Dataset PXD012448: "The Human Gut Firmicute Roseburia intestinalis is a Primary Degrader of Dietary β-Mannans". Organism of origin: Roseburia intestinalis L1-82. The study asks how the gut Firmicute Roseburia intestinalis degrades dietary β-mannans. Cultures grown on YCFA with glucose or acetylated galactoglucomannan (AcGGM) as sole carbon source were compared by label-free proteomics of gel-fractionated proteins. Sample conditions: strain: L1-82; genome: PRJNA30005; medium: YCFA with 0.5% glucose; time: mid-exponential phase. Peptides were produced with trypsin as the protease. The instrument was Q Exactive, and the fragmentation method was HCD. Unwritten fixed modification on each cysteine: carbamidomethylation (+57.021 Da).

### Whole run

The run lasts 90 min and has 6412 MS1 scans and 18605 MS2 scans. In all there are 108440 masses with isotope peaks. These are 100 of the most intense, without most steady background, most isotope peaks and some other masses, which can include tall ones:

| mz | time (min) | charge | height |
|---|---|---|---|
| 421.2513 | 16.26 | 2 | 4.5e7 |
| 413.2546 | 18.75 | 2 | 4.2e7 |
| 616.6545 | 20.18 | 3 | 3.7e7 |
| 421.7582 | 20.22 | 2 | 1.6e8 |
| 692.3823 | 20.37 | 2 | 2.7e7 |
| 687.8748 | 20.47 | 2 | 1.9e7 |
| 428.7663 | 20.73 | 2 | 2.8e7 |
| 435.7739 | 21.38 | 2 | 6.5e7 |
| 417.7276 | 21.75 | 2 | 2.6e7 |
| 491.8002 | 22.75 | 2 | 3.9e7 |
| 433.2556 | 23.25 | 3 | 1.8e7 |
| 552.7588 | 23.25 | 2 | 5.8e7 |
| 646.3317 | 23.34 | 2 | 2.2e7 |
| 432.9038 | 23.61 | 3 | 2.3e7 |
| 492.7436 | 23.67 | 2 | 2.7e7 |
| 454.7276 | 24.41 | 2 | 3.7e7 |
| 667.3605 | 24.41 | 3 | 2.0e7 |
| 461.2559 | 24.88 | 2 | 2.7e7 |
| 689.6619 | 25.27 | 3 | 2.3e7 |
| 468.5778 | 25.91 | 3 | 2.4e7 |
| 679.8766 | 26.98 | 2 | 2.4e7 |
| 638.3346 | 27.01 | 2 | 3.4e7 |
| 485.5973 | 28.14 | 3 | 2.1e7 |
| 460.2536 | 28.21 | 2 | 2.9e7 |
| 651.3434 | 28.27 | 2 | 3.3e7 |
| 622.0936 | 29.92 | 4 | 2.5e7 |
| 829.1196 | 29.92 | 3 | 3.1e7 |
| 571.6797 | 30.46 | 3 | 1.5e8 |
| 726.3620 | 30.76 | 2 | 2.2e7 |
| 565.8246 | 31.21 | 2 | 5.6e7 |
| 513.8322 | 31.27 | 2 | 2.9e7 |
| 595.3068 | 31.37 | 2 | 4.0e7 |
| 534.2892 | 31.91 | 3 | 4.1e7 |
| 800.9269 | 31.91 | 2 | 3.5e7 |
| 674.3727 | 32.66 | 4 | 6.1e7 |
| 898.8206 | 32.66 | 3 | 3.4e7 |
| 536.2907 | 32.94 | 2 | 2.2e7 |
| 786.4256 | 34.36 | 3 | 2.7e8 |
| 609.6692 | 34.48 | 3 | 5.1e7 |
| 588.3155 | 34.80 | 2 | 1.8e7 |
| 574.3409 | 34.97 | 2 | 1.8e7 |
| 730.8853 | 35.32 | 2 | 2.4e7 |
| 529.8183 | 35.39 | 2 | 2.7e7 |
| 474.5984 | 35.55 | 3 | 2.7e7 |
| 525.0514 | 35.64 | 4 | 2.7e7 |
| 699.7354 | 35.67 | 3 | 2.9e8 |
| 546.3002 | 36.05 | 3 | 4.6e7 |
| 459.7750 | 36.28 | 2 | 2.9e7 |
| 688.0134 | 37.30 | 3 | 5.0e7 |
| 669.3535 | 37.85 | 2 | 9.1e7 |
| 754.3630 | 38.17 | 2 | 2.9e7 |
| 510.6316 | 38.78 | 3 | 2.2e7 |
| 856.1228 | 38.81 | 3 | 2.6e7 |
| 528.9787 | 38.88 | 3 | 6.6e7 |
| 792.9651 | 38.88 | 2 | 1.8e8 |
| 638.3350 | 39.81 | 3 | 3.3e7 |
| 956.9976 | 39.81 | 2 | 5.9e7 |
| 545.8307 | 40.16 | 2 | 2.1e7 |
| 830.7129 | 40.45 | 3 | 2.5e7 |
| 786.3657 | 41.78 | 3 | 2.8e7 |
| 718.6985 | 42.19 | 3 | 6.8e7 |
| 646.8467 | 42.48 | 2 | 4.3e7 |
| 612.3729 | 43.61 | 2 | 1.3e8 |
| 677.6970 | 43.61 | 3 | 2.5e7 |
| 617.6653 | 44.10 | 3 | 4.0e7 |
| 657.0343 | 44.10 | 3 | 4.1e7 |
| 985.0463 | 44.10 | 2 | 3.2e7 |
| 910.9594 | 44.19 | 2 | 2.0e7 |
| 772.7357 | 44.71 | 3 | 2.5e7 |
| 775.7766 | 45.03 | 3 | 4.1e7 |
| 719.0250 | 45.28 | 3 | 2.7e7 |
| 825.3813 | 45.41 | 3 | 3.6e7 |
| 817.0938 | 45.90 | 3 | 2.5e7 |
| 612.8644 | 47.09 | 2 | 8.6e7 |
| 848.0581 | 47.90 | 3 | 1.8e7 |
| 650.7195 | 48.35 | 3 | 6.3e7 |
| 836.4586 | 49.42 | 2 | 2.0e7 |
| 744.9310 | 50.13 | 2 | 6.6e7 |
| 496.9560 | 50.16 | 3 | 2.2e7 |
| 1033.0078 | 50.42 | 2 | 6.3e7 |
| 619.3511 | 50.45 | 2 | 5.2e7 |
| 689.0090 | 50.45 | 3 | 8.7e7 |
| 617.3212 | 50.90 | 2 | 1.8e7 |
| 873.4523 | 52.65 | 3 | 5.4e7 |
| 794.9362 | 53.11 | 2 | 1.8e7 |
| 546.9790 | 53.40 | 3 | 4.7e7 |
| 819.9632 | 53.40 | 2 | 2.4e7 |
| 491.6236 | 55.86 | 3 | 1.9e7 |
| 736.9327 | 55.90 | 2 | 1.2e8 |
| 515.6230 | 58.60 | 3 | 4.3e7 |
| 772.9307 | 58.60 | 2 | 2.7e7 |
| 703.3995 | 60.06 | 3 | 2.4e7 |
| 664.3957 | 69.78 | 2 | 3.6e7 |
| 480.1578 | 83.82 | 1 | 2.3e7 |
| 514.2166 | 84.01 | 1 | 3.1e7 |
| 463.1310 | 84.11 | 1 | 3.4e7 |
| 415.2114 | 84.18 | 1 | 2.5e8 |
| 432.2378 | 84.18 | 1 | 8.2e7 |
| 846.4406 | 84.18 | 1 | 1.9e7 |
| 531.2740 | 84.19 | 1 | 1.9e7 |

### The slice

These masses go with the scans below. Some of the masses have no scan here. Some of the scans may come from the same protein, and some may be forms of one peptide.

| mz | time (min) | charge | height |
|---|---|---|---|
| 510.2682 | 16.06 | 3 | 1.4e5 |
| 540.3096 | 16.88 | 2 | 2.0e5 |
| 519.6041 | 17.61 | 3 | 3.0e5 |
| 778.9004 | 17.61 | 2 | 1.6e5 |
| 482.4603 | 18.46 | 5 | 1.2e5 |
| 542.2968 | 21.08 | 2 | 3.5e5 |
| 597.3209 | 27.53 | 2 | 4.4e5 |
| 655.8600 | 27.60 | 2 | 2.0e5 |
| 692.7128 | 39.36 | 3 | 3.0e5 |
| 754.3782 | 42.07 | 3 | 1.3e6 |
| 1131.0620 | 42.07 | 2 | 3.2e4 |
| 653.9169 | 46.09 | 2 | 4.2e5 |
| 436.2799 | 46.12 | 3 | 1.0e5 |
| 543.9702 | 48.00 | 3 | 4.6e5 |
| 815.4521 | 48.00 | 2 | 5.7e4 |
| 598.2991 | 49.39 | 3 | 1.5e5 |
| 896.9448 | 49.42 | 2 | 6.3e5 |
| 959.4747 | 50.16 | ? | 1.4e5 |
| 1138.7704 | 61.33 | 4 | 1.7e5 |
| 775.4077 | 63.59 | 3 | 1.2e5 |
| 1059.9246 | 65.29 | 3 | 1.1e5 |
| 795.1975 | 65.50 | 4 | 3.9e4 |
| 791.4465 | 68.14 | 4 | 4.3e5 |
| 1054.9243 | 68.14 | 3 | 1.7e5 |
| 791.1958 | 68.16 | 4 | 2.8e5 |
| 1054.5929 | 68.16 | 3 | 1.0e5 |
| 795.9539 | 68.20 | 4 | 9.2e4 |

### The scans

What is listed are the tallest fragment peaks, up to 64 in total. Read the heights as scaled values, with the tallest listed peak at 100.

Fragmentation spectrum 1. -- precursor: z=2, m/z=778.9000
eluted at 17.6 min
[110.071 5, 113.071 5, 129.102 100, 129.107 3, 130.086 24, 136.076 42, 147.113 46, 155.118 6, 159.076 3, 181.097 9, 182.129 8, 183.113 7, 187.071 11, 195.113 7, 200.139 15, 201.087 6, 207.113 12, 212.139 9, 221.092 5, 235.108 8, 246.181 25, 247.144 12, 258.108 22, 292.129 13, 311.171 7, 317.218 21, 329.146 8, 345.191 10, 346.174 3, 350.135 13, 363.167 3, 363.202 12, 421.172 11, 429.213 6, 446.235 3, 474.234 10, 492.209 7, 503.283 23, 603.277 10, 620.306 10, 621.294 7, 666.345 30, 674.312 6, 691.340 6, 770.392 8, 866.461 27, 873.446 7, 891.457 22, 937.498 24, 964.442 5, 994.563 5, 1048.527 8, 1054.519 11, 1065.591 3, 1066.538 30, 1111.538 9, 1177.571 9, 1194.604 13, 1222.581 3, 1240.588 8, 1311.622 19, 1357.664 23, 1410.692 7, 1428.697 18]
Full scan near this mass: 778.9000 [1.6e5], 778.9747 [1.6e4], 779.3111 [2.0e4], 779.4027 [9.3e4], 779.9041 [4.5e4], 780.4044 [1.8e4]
Peaks accounted for: y1-18 129.102, y1-17 130.086, Y immonium 136.076, y1 147.113, int AS 159.076, b2-18 182.129, b2-17 183.113, int GE 187.071, b2 200.139, int EA 201.087, int AY-28 207.113, int YG 221.092, int AY 235.108, y2 246.181, int QE 258.108, int YQ 292.129, y3 317.218, int QEA 329.146, b3-18 345.191, b3-17 346.174, int YGE 350.135, int AYQ 363.167, b3 363.202, int YQE 421.172, b8^2 446.235, b4-17 474.234, int AYQE 492.209, y5 503.283, b5-17 603.277, b5 620.306, y6 666.345, b6-17 674.312, b6 691.340, prec-17^2 770.392, y8 866.461, b8-18 873.446, b8 891.457, y9 937.498, y10-18 1048.527, b9 1054.519, y10 1066.538, b10 1111.538, y11-17 1177.571, y11 1194.604, b11-18 1222.581, b11 1240.588, b12 1311.622, y12 1357.664, b13 1410.692, y13 1428.697
Best hit: KAYQEASIYGEAVK
Match confidence: 99%
From: Phosphoserine aminotransferase (serC, C7GAG2)

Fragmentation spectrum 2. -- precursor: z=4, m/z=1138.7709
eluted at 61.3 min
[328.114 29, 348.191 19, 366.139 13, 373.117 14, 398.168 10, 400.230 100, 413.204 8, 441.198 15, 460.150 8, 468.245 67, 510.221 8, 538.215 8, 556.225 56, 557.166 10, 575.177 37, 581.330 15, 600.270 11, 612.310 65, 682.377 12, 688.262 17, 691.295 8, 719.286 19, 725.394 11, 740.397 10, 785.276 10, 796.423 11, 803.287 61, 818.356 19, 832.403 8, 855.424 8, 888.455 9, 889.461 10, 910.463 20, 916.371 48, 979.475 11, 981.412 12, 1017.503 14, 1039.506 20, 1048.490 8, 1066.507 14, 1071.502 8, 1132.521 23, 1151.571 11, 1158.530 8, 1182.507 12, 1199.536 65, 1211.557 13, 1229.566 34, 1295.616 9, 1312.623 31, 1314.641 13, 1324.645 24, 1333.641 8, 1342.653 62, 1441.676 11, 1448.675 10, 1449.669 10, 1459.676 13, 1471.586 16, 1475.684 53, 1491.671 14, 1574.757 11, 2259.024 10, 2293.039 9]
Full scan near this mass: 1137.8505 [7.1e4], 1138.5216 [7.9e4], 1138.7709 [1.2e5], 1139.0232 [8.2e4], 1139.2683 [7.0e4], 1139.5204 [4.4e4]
Peaks accounted for: int PDD 328.114, int PDC 373.117, int FSY 398.168, int DIPD 441.198, int PDCS 460.150, y4 468.245, int PDDLD 556.225, int PDCSD 575.177, y5 581.330, y10^2 600.270, y6 682.377, int PDCSDL 688.262, int PDDLDY 719.286, y7 796.423, b8 832.403, y8 910.463, b9 979.475, y9 1039.506, b10-18 1048.490, b10 1066.507, y10-17 1182.507, y10 1199.536, b11-18 1211.557, b11 1229.566, y11 1312.623, b12-18 1324.645, b12 1342.653, y12 1475.684, y13 1574.757, y19 2293.039
Best hit: LASSEDKTFSYIPDCSDLDIPDDLDYVYICENNTIYGTK selected as M+2
Match confidence: 90%
From: Phosphoserine aminotransferase (serC, C7GAG2)

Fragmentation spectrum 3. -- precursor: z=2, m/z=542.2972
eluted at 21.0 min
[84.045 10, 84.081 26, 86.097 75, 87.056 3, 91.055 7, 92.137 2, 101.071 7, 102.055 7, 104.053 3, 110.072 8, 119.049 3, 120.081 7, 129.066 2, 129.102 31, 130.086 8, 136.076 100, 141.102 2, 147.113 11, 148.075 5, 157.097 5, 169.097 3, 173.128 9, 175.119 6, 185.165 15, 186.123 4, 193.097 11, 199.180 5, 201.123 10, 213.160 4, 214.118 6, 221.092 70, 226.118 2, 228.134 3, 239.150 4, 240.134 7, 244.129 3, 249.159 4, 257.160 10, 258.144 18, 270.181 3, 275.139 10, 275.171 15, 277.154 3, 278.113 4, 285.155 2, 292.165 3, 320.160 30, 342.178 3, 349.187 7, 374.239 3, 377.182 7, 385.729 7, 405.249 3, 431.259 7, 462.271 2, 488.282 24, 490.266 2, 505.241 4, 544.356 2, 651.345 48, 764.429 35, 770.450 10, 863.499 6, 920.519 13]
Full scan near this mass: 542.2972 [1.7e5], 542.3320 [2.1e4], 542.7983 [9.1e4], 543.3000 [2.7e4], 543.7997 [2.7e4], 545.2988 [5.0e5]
Peaks accounted for: Q-17 immonium 84.045, K-17 immonium 84.081, L/I immonium 86.097, Q immonium 101.071, y1-18 129.102, y1-17 130.086, Y immonium 136.076, y1 147.113, int GV 157.097, int VI-28 185.165, a2 193.097, int VI 213.160, int GGV 214.118, b2 221.092, int VQ 228.134, int IY-28 249.159, y2-18 257.160, y2-17 258.144, int GVI 270.181, y2 275.171, int IY 277.154, int YGG 278.113, int GVQ 285.155, a3 292.165, b3 320.160, int GGVQ 342.178, y3 374.239, int YGGV 377.182, y4 431.259, y5 488.282, y6 651.345, y7 764.429, y8 863.499, y9 920.519
Best hit: YGVIYGGVQK
Match confidence: 99%
From: Phosphoserine aminotransferase (serC, C7GAG2)

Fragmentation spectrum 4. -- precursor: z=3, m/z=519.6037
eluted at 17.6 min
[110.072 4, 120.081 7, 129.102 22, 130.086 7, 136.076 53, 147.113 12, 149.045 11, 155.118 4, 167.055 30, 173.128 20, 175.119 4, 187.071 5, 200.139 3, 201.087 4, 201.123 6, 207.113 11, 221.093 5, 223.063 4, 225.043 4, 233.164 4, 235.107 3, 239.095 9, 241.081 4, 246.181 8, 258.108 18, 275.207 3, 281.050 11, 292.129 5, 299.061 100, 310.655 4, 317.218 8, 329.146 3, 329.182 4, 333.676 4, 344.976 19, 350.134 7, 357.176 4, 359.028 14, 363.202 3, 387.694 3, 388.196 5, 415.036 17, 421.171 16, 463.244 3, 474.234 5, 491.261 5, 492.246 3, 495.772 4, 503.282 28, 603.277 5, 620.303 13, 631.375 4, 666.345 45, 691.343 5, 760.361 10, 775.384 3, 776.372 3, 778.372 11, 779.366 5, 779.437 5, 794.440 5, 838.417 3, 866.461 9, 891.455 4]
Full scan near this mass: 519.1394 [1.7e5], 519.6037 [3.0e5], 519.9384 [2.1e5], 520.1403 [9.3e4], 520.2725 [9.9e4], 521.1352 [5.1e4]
Same neutral mass as scan 1, in a different charge state and at about the same time. Recurring here: scan 1's b6, b8, y1, y2, y3, y5, y6 and y8.
Peaks accounted for: y1-18 129.102, y1-17 130.086, Y immonium 136.076, y1 147.113, b2 200.139, y2 246.181, int GEA 258.108, b5^2 310.655, y3 317.218, int QEA 329.146, y6^2 333.676, int YGE 350.134, int GEAV 357.176, b3 363.202, int YQE 421.171, b4-17 474.234, b4 491.261, y5 503.282, b5-17 603.277, b5 620.303, y6 666.345, b6 691.343, b7-18 760.361, b7 778.372, y8 866.461, b8 891.455
Best hit: KAYQEASIYGEAVK
Match confidence: 99%
From: Phosphoserine aminotransferase (serC, C7GAG2)

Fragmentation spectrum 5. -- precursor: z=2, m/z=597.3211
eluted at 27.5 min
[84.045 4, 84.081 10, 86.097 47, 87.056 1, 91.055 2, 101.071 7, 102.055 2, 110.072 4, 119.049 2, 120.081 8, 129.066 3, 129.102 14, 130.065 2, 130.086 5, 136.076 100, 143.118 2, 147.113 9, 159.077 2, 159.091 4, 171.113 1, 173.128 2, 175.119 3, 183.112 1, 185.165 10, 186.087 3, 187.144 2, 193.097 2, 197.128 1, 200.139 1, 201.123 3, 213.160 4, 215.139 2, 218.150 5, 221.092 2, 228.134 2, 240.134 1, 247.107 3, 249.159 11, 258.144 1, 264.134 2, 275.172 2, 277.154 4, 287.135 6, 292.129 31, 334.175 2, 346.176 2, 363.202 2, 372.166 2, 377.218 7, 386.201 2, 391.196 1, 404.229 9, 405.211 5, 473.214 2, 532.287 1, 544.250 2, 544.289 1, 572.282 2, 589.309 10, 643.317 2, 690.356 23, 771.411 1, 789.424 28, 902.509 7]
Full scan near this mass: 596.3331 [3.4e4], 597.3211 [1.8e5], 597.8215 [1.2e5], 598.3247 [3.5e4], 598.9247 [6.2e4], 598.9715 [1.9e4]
Peaks accounted for: Q-17 immonium 84.045, K-17 immonium 84.081, L/I immonium 86.097, a2 101.071, b2 129.066, y1-18 129.102, y1-17 130.086, Y immonium 136.076, y1 147.113, int TG 159.077, W immonium 159.091, int IV-28 185.165, int GQ 186.087, int GY-28 193.097, y2-18 200.139, y2-17 201.123, int IV 213.160, y2 218.150, int GY 221.092, int VTG-18 240.134, int YI-28 249.159, int VTG 258.144, a3 264.134, int YI 277.154, int TGQ 287.135, b3 292.129, int GYI 334.175, int GQW 372.166, a4 377.218, int VTGQ 386.201, y3 404.229, b4 405.211, int TGQW 473.214, y4 532.287, y5-17 572.282, y5 589.309, y6 690.356, y7-18 771.411, y7 789.424, y8 902.509
Best hit: AGYIVTGQWAK
Match confidence: 99%
From: Phosphoserine aminotransferase (serC, C7GAG2)

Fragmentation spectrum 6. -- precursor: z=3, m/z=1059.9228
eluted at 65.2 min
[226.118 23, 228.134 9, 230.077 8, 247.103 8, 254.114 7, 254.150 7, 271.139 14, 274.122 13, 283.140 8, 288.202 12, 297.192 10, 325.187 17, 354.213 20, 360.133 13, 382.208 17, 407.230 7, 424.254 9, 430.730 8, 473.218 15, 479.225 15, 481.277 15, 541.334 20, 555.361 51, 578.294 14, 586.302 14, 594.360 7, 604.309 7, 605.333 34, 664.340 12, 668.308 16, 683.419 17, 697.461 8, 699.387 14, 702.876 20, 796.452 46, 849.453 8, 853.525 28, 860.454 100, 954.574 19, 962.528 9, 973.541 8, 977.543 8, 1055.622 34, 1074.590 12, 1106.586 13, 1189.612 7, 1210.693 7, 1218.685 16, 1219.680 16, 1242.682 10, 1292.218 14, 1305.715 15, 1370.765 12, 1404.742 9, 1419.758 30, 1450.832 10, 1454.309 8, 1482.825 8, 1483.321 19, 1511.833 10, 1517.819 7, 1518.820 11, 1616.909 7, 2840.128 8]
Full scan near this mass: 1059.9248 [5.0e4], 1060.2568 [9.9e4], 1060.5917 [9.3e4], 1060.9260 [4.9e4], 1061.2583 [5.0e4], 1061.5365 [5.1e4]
Peaks accounted for: int GPA 226.118, int AGV 228.134, b3-17 254.114, int VGP 254.150, b3 271.139, int GPAG 283.140, int VGPA 325.187, y7^2 382.208, y3 407.230, int PAGVV 424.254, y8^2 430.730, b6-17 479.225, y5-64 541.334, b7-17 578.294, y11-18^2 586.302, y5 605.333, y8-64 796.452, y8 860.454, y9 973.541, y10 1074.590, y11 1189.612, y22-64^2 1210.693, y22^2 1242.682, y23^2 1292.218, y27^2 1454.309, y28^2 1482.825, y28^2 13C 1483.321
Best hit: NVGPAGVVIVIIREDLITEDTLPGTPTM(+15.99)LK
Match confidence: 90%
From: Phosphoserine aminotransferase (serC, C7GAG2)

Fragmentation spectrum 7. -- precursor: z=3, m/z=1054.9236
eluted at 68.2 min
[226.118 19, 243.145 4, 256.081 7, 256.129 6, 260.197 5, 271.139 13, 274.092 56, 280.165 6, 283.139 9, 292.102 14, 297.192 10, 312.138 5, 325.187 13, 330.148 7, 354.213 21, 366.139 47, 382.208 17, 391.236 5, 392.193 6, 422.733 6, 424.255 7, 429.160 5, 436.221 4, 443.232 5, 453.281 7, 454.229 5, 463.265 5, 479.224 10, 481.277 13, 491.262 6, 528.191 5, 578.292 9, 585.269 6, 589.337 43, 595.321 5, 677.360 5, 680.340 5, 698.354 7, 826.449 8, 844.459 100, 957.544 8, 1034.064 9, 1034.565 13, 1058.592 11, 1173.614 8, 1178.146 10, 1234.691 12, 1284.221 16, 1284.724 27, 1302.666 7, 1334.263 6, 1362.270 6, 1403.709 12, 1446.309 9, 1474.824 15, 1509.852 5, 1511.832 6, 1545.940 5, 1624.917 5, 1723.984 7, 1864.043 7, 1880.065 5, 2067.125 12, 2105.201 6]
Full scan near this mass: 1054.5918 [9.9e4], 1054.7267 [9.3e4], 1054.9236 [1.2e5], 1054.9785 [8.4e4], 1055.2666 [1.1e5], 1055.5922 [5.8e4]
Peaks accounted for: int GPA 226.118, a3 243.145, int PGT 256.129, y2 260.197, b3 271.139, int GPAG 283.139, int PTM-18 312.138, int VGPA 325.187, int PTM 330.148, y3 391.236, y8^2 422.733, int PAGVV 424.255, int PTML 443.232, int PGTPT 454.229, b6-17 479.224, b7-17 578.292, int PGTPTM 585.269, y5 589.337, b7 595.321, b8-17 677.360, y8-18 826.449, y8 844.459, y9 957.544, y10 1058.592, y11 1173.614, y21^2 1178.146, y22^2 1234.691, y23^2 1284.221, y23^2 13C 1284.724, y12 1302.666, y25^2 1362.270, y13 1403.709, y27^2 1446.309, y28^2 1474.824
Best hit: NVGPAGVVIVIIREDLITEDTLPGTPTMLK selected as M+1
Match confidence: 99%
From: Phosphoserine aminotransferase (serC, C7GAG2)

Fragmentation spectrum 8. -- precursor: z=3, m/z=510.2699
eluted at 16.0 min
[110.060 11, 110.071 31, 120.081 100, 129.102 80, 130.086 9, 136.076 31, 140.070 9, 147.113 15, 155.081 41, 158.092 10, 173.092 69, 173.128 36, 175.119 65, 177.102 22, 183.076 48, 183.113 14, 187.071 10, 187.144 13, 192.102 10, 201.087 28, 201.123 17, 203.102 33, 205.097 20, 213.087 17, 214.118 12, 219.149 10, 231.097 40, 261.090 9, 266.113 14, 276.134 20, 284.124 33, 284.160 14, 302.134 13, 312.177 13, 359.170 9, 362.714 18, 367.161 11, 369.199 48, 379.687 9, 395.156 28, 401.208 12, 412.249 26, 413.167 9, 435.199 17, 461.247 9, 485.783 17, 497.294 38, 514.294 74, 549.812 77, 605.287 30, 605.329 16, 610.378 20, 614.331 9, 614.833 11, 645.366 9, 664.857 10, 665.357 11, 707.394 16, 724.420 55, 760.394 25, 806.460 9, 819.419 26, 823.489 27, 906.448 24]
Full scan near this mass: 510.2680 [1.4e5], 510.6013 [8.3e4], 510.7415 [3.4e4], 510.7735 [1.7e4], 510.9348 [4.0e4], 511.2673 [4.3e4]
Peaks accounted for: H immonium 110.071, F immonium 120.081, y1-17 158.092, a2 173.092, y1 175.119, int GF-28 177.102, b2-18 183.076, b2 201.087, int TE-28 203.102, int GF 205.097, int TE-18 213.087, int VN 214.118, int TE 231.097, int AGF 276.134, b3-18 284.124, b3 302.134, y2 312.177, y6^2 362.714, y3 369.199, y7^2 412.249, b4-18 413.167, y8^2 485.783, y4 497.294, y9^2 514.294, y10^2 549.812, y11-18^2 605.329, y5 610.378, y11^2 614.331, y11^2 13C 614.833, y12^2 664.857, y12^2 13C 665.357, y6-17 707.394, y6 724.420, y7-17 806.460, y7 823.489
Best hit: EATEAGFVNLKGHR
Match confidence: 99%
From: Phosphoserine aminotransferase (serC, C7GAG2)

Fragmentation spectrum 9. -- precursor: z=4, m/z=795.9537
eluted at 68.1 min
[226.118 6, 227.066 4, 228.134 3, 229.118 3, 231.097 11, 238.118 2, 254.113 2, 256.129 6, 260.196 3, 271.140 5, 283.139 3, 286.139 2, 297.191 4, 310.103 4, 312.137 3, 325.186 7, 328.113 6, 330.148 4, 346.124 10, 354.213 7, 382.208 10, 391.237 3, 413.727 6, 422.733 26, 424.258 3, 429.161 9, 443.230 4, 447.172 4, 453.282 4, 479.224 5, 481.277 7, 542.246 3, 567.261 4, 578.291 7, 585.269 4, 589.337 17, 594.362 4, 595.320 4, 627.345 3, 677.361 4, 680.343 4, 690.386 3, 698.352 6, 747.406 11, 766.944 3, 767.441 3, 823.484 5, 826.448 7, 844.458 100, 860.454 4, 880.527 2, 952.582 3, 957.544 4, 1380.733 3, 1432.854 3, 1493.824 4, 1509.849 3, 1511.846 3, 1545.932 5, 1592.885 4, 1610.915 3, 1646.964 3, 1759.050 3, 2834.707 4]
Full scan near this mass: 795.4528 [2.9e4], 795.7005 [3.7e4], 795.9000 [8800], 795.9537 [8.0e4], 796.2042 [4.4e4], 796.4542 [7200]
Peaks accounted for: b3-17 254.113, y2 260.196, b3 271.140, y3 391.237, b6-17 479.224, b7-17 578.291, y5 589.337, b7 595.320, b8-17 677.361, y6 690.386, y7 747.406, b15^2 766.944, b15^2 13C 767.441, b16^2 823.484, y8 860.454, b17 1759.050
Best hit: NVGPAGVVIVIIREDLITEDTLP(+15.99)GTPTMLK selected as M+3
Match confidence: 90%
From: Phosphoserine aminotransferase (serC, C7GAG2)

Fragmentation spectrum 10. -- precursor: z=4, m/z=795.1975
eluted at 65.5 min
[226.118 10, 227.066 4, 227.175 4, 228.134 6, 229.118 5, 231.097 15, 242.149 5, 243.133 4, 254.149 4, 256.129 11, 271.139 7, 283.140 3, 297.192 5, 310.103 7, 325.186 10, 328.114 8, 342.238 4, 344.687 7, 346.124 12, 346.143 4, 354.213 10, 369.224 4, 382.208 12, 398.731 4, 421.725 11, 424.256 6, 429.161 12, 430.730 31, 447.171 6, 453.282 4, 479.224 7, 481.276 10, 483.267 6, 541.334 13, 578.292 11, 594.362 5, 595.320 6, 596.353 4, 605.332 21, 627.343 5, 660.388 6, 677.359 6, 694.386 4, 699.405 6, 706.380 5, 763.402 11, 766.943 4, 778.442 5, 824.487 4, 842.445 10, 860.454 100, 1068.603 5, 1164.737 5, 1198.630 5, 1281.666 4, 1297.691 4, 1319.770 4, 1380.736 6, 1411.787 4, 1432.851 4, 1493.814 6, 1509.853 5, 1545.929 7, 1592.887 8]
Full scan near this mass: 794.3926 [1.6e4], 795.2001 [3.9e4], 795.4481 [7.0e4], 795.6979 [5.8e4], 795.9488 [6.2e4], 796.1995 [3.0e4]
The same neutral mass as scan 6, at another charge and at about the same time. The peaks in common include scan 6's b3, y5, y7^2, y8 and y8^2.
Peaks accounted for: int GPA 226.118, int II 227.175, int AGV 228.134, int DL 229.118, int TE 231.097, int VGP 254.149, int PGT 256.129, b3 271.139, int GPAG 283.140, int VGPA 325.186, int TED-18 328.114, y6-18^2 344.687, int TED 346.124, int PTM(+15.99) 346.143, y7^2 382.208, y8-64^2 398.731, y8-18^2 421.725, int PAGVV 424.256, y8^2 430.730, int TEDT 447.171, b6-17 479.224, y5-64 541.334, b7-17 578.292, b7 595.320, y5 605.332, b8-17 677.359, b8 694.386, y7-64 699.405, y6 706.380, y7 763.402, b15^2 766.943, y8-18 842.445, y8 860.454
Best hit: NVGPAGVVIVIIREDLITEDTLPGTPTM(+15.99)LK
Match confidence: 90%
From: Phosphoserine aminotransferase (serC, C7GAG2)

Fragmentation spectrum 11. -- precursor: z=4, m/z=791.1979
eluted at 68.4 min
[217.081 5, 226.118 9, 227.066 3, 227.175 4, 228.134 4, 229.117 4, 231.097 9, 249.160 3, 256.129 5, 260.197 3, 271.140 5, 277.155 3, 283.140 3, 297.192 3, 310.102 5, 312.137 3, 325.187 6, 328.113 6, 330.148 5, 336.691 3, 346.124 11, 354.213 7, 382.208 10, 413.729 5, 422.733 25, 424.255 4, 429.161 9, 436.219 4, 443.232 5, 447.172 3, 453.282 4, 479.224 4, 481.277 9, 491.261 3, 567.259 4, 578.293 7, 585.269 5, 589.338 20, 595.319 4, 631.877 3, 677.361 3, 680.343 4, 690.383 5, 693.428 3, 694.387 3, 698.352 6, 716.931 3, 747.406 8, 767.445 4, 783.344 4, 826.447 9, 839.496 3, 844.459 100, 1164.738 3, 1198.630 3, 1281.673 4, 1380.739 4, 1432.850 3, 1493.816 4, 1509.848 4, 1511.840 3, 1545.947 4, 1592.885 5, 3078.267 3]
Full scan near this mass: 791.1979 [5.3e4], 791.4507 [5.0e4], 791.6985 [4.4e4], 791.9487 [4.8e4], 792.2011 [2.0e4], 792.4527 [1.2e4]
Relative to scan 6, this peptide measures about 15.98 Da lighter. Recurring here: that scan's b3. Moved by the same mass, divided by the ion's charge: that scan's y5 to 589.338, y8 to 844.459, y8^2 to 422.733.
Peaks accounted for: int DT 217.081, int GPA 226.118, int II 227.175, int AGV 228.134, int DL 229.117, int TE 231.097, int PGT 256.129, y2 260.197, b3 271.140, int GPAG 283.140, int PTM-18 312.137, int VGPA 325.187, int TED-18 328.113, int PTM 330.148, y6-18^2 336.691, int TED 346.124, y8-18^2 413.729, y8^2 422.733, int PAGVV 424.255, int PTML 443.232, int TEDT 447.172, b6-17 479.224, b7-17 578.293, int PGTPTM 585.269, y5 589.338, b7 595.319, y6 690.383, b8 694.387, y7 747.406, y8-18 826.447, y8 844.459
Best hit: NVGPAGVVIVIIREDLITEDTLPGTPTMLK
Match confidence: 90%
From: Phosphoserine aminotransferase (serC, C7GAG2)

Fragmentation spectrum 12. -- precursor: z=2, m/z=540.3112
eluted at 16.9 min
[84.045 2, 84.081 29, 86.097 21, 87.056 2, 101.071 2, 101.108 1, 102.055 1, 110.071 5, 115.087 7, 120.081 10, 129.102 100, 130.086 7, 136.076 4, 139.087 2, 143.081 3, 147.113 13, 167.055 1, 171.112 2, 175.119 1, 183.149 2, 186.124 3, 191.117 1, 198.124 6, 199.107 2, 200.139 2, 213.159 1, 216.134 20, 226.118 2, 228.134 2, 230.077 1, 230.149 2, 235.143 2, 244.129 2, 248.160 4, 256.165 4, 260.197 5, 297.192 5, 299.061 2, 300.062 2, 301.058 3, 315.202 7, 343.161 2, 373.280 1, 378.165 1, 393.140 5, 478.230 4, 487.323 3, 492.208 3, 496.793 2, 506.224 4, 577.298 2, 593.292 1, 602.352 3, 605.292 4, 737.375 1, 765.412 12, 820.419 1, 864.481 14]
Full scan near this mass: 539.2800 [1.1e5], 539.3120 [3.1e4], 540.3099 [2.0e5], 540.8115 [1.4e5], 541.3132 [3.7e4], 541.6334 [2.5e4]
Peaks accounted for: K-17 immonium 84.081, L/I immonium 86.097, N immonium 87.056, K immonium 101.108, y1-18 129.102, y1-17 130.086, Y immonium 136.076, y1 147.113, b2-18 198.124, b2-17 199.107, b2 216.134, y2 260.197, b3-18 297.192, b3 315.202, int DNI 343.161, y3 373.280, int VYD 378.165, int YDN 393.140, y4 487.323, int VYDN 492.208, y8^2 496.793, int YDNI 506.224, b5 593.292, y5 602.352, y6 765.412, b7 820.419, y7 864.481
Best hit: SKVYDNIIK
Match confidence: 99%
From: Phosphoserine aminotransferase (serC, C7GAG2)

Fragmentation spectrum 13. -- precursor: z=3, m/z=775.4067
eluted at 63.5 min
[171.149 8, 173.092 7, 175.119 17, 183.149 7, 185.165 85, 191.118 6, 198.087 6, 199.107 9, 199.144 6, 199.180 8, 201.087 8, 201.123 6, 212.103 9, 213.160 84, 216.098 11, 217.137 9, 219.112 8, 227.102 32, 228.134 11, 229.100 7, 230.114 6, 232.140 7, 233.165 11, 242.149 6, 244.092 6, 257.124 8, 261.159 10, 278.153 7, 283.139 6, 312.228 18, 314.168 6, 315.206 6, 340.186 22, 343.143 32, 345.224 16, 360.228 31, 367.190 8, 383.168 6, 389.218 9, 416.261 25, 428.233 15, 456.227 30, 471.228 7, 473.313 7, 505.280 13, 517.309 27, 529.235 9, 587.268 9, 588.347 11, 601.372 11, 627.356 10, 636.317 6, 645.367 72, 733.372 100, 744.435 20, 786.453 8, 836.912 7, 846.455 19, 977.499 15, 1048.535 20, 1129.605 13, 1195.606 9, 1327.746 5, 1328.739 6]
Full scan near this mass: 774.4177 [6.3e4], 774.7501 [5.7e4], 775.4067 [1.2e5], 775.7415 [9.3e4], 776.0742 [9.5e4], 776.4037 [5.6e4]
Peaks accounted for: a2 185.165, int FA-28 191.118, int SQ-18 198.087, b2 213.160, int SQ 216.098, int FA 219.112, int NL 228.134, int PM 229.100, int LF-28 233.165, int LQ 242.149, int QQ 257.124, int LF 261.159, y2 278.153, int PMN 343.143, b3 360.228, y6^2 367.190, int FLQ 389.218, int IPMN 456.227, b4 473.313, y4 505.280, int PMNLM 587.268, b5 601.372, y5 636.317, y6 733.372, b8 786.453, y7 846.455, y8 977.499, y9 1048.535, b11 1129.605, y10 1195.606
Best hit: VLFLQGGASQQFAMIPMNLMK
Match confidence: 99%
From: Phosphoserine aminotransferase (serC, C7GAG2)

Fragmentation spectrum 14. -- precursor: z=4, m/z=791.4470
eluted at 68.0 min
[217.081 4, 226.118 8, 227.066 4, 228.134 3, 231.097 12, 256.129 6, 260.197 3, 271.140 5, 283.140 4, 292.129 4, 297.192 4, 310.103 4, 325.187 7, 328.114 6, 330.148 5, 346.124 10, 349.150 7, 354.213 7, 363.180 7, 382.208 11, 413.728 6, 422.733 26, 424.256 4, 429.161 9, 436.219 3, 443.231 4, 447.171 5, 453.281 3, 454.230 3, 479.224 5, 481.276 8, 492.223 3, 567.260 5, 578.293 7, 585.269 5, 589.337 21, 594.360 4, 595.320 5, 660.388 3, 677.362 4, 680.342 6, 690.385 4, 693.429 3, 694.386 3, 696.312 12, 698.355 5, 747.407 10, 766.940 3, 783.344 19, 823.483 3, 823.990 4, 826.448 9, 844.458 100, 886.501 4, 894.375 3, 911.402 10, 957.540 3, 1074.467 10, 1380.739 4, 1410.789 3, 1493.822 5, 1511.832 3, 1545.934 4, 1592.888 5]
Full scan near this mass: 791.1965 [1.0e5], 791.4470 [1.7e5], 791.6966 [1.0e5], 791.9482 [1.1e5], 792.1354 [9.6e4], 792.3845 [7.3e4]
Peaks accounted for: int DT 217.081, int GPA 226.118, int AGV 228.134, int TE 231.097, int PGT 256.129, y2 260.197, b3 271.140, int GPAG 283.140, int VGPA 325.187, int TED-18 328.114, int PTM 330.148, int TED 346.124, y8-18^2 413.728, y8^2 422.733, int PAGVV 424.256, int PTML 443.231, int TEDT 447.171, int PGTPT 454.230, b6-17 479.224, b7-17 578.293, int PGTPTM 585.269, y5 589.337, b7 595.320, y6 690.385, b8 694.386, y7 747.407, b15^2 766.940, b16^2 823.483, b16^2 13C 823.990, y8-18 826.448, y8 844.458, y9 957.540
Best hit: NVGPAGVVIVIIREDLITEDTLPGTPTMLK selected as M+1
Match confidence: 90%
From: Phosphoserine aminotransferase (serC, C7GAG2)

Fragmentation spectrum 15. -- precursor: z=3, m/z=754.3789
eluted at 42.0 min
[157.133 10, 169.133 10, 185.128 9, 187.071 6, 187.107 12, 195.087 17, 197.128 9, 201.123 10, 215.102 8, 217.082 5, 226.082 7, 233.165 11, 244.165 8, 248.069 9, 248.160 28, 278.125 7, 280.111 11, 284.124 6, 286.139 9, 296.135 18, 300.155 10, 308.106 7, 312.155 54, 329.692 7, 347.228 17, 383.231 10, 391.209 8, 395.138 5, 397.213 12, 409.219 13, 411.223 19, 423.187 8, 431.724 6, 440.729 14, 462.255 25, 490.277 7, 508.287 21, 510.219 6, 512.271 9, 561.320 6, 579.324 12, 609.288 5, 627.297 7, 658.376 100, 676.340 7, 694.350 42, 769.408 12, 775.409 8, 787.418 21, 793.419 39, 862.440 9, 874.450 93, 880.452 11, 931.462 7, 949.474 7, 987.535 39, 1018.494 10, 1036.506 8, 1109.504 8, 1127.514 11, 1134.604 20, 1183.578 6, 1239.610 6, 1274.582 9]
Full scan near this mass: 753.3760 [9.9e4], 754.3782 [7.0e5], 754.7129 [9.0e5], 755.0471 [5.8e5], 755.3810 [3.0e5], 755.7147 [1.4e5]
Peaks accounted for: int PV-28 169.133, int AD 187.071, int VS 187.107, b2 195.087, int PV 197.128, int LS 201.123, int DV 215.102, int SE 217.082, int SC 248.069, y2 248.160, b3-18 278.125, int CF-28 280.111, int VAD 286.139, b3 296.135, int CF 308.106, int PVD 312.155, y6^2 329.692, y3 347.228, b4-18 391.209, int SCF 395.138, b8^2 397.213, b4 409.219, int PVDV 411.223, b9-18^2 431.724, b9^2 440.729, y4 462.255, b5-18 490.277, b5 508.287, int PVDVT 512.271, y5 561.320, b6 579.324, y6 658.376, b7-18 676.340, b7 694.350, y7-18 769.408, b8-18 775.409, y7 787.418, b8 793.419, b9-18 862.440, y8 874.450, b9 880.452, b10-18 949.474, y9 987.535, b11-18 1109.504, b11 1127.514, y10 1134.604, b12 1274.582
Best hit: GHTLVADVSSCFLSEPVDVTK
Match confidence: 99%
From: Phosphoserine aminotransferase (serC, C7GAG2)

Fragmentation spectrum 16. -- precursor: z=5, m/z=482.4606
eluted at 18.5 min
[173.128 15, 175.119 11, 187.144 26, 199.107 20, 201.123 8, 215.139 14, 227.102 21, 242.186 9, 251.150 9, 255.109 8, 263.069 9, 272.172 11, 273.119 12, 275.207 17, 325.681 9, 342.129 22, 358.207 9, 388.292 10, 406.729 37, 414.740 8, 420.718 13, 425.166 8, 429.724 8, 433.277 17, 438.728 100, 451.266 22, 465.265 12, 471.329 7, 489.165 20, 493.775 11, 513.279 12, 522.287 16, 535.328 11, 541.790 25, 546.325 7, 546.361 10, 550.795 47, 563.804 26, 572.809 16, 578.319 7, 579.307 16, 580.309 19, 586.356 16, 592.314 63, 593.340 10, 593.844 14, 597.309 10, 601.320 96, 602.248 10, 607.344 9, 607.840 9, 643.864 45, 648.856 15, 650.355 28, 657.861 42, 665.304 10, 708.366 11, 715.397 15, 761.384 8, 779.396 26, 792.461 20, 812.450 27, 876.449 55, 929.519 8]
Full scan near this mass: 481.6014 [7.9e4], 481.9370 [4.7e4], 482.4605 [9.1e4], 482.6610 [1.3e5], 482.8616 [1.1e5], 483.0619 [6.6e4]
Peaks accounted for: nothing assigned
Best hit: not identified

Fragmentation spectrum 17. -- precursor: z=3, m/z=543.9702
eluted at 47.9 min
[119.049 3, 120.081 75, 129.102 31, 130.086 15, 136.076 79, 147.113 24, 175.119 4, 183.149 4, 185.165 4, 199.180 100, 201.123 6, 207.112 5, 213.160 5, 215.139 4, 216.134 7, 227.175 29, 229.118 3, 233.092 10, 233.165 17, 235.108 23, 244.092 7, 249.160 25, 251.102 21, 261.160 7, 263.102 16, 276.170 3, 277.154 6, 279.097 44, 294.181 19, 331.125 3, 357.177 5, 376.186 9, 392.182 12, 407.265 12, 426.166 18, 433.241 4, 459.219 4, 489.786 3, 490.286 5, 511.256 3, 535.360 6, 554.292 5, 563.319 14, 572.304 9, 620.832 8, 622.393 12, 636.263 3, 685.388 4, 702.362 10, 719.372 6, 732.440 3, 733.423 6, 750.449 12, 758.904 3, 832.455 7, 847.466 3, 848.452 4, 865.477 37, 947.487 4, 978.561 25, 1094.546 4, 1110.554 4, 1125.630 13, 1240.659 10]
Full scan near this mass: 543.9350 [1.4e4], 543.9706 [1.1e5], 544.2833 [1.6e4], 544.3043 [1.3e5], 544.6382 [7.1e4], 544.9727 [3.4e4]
Peaks accounted for: F immonium 120.081, y1-18 129.102, y1-17 130.086, Y immonium 136.076, y1 147.113, a2 199.180, int LD-28 201.123, int SK 216.134, b2 227.175, int LD 229.118, int FL-28 233.165, int DF-28 235.108, int DQ 244.092, int YD-28 251.102, int FL 261.160, int DF 263.102, y2-18 276.170, y2-17 277.154, int YD 279.097, y2 294.181, int DQS 331.125, int LDQ 357.177, int DFL 376.186, int LYD 392.182, y3 407.265, int YDF 426.166, y7^2 433.241, int DQSK 459.219, y8^2 489.786, y4 535.360, y9^2 563.319, y10^2 620.832, y5 622.393, y11^2 702.362, y6-18 732.440, y6-17 733.423, y6 750.449, y12^2 758.904, y7-18 847.466, y7-17 848.452, y7 865.477, y8 978.561, y9 1125.630, y10 1240.659
Best hit: ILYDFLDQSKLFK
Match confidence: 99%
From: Phosphoserine aminotransferase (serC, C7GAG2)

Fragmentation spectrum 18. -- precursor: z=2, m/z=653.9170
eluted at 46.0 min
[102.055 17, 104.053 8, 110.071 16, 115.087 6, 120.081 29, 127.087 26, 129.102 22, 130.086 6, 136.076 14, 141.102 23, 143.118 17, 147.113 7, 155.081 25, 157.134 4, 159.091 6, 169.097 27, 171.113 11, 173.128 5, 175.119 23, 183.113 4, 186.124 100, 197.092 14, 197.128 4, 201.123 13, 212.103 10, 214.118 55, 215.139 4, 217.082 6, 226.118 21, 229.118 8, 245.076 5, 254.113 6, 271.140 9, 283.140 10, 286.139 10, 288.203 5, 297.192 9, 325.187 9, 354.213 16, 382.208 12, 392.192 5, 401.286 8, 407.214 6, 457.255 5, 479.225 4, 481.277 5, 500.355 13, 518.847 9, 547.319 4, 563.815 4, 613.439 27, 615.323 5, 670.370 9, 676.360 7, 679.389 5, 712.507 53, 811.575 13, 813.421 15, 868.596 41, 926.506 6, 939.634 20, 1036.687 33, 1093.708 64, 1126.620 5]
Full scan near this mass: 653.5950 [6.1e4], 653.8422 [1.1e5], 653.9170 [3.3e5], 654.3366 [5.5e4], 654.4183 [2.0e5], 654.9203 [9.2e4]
Peaks accounted for: int GP-28 127.087, int PA-28 141.102, int GP 155.081, int PA 169.097, y1 175.119, a2 186.124, b2-17 197.092, b2 214.118, int GPA 226.118, b3-17 254.113, b3 271.140, int GPAG 283.140, y2 288.203, int VGPA 325.187, y3 401.286, b6-17 479.225, y4 500.355, y10^2 518.847, y5 613.439, y6 712.507, y7 811.575, y8 868.596, y9 939.634, y10 1036.687, y11 1093.708
Best hit: NVGPAGVVIVIIR
Match confidence: 99%
From: Phosphoserine aminotransferase (serC, C7GAG2)

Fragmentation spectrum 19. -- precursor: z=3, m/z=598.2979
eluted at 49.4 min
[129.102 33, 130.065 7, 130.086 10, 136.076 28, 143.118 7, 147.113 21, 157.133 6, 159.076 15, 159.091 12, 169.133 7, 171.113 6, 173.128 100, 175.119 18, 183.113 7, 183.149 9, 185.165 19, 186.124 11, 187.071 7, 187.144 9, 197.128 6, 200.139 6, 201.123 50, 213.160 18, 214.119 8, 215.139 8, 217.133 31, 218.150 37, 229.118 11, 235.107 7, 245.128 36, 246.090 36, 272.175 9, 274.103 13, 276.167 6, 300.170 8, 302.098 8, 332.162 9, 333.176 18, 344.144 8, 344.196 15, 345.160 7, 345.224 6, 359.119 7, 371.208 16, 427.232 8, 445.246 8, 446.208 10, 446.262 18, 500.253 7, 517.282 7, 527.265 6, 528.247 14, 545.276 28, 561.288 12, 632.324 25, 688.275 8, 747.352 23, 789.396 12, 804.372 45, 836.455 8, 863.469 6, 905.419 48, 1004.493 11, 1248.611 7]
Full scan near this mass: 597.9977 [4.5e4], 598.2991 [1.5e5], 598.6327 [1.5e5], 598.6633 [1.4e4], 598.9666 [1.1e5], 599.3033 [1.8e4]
Peaks accounted for: y1-18 129.102, y1-17 130.086, y1 147.113, int TG 159.076, int VP-28 169.133, a2 173.128, b2-18 183.113, int NV-28 186.124, int DA 187.071, int VP 197.128, y2-18 200.139, b2 201.123, int NV 214.119, int PF-28 217.133, y2 218.150, int DL 229.118, int PF 245.128, int MN 246.090, int TGD 274.103, int DAD 302.098, b3 332.162, y3 333.176, int DLD 344.144, int VPF 344.196, int MNV 345.160, int GDAD 359.119, int PFVT 445.246, b4 446.208, y4 446.262, a5 517.282, b5-18 527.265, b5-17 528.247, b5 545.276, y5 561.288, y6 632.324, y7 747.352, b7 789.396, y8 804.372, y9 905.419, y10 1004.493, y12 1248.611
Best hit: SLMNVPFVTGDADLDAK
Match confidence: 99%
From: Phosphoserine aminotransferase (serC, C7GAG2)

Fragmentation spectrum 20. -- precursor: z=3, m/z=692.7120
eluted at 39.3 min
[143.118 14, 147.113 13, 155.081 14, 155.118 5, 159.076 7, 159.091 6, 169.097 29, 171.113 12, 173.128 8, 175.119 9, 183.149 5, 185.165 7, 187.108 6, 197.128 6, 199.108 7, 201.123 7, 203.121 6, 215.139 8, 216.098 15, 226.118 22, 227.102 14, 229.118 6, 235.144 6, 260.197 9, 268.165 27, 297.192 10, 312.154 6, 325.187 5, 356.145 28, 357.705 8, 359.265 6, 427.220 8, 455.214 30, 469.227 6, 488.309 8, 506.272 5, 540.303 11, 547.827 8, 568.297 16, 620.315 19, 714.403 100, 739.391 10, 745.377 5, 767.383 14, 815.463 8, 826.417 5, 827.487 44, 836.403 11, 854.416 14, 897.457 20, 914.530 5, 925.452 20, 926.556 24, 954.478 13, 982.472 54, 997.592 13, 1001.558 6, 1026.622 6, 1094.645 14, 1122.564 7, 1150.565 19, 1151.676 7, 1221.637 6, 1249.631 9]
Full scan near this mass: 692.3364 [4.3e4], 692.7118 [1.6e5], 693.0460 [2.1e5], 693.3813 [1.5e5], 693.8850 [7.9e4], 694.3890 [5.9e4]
Peaks accounted for: int AV-28 143.118, y1 147.113, int GP 155.081, int SA 159.076, int PA 169.097, int AV 171.113, int PE-28 199.108, int EV-28 201.123, int SAG 216.098, int AGP 226.118, int PE 227.102, int EV 229.118, y2 260.197, int PAV 268.165, int GPAV 325.187, int PEE 356.145, y6^2 357.705, y3 359.265, int PEEV 455.214, int LPEE 469.227, y4 488.309, b4 506.272, y10^2 547.827, int PEEVL 568.297, b5 620.315, y6 714.403, a6 739.391, b6 767.383, a7 826.417, y7 827.487, b7-18 836.403, b7 854.416, a8 897.457, b8 925.452, y8 926.556, a9 954.478, b9 982.472, y9 997.592, y10 1094.645, a11 1122.564, b11 1150.565, y11 1151.676, a12 1221.637, b12 1249.631
Best hit: SRVYNFSAGPAVLPEEVLK
Match confidence: 99%
From: Phosphoserine aminotransferase (serC, C7GAG2)

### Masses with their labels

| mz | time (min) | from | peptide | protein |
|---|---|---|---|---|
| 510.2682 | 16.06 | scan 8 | EATEAGFVNLKGHR | serC |
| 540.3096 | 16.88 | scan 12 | SKVYDNIIK | serC |
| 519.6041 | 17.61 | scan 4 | KAYQEASIYGEAVK | serC |
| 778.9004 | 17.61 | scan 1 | KAYQEASIYGEAVK | serC |
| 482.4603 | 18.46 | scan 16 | unlabelled | - |
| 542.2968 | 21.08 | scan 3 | YGVIYGGVQK | serC |
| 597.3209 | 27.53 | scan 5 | AGYIVTGQWAK | serC |
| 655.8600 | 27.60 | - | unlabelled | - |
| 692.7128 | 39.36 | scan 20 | SRVYNFSAGPAVLPEEVLK | serC |
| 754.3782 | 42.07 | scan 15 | GHTLVADVSSCFLSEPVDVTK | serC |
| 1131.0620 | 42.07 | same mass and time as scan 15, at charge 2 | GHTLVADVSSCFLSEPVDVTK | serC |
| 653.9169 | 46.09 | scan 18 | NVGPAGVVIVIIR | serC |
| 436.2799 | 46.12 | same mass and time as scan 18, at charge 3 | NVGPAGVVIVIIR | serC |
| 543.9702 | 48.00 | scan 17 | ILYDFLDQSKLFK | serC |
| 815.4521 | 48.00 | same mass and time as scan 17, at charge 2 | ILYDFLDQSKLFK | serC |
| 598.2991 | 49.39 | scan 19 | SLMNVPFVTGDADLDAK | serC |
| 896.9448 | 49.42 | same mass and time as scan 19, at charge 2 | SLMNVPFVTGDADLDAK | serC |
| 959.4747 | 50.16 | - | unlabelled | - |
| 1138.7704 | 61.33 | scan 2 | LASSEDKTFSYIPDCSDLDIPDDLDYVYICENNTIYGTK selected as M+2 | serC |
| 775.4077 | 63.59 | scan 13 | VLFLQGGASQQFAMIPMNLMK | serC |
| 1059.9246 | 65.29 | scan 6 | NVGPAGVVIVIIREDLITEDTLPGTPTM(+15.99)LK | serC |
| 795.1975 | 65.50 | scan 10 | NVGPAGVVIVIIREDLITEDTLPGTPTM(+15.99)LK | serC |
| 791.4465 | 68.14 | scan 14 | NVGPAGVVIVIIREDLITEDTLPGTPTMLK selected as M+1 | serC |
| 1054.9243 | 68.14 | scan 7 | NVGPAGVVIVIIREDLITEDTLPGTPTMLK selected as M+1 | serC |
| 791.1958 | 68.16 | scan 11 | NVGPAGVVIVIIREDLITEDTLPGTPTMLK | serC |
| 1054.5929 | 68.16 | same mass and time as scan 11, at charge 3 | NVGPAGVVIVIIREDLITEDTLPGTPTMLK | serC |
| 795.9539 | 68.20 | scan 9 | NVGPAGVVIVIIREDLITEDTLP(+15.99)GTPTMLK selected as M+3 | serC |

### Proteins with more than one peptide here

- Scans 1, 2, 3, 4, 5, 6, 7, 8, 9, 10, 11, 12, 13, 14, 15, 17, 18, 19 and 20: 13 peptides of Phosphoserine aminotransferase (serC, C7GAG2). These scans cover residues 2-20, 43-51, 69-89, 93-156, 165-225, 273-285, 294-310 and 314-327 of its 360 residues.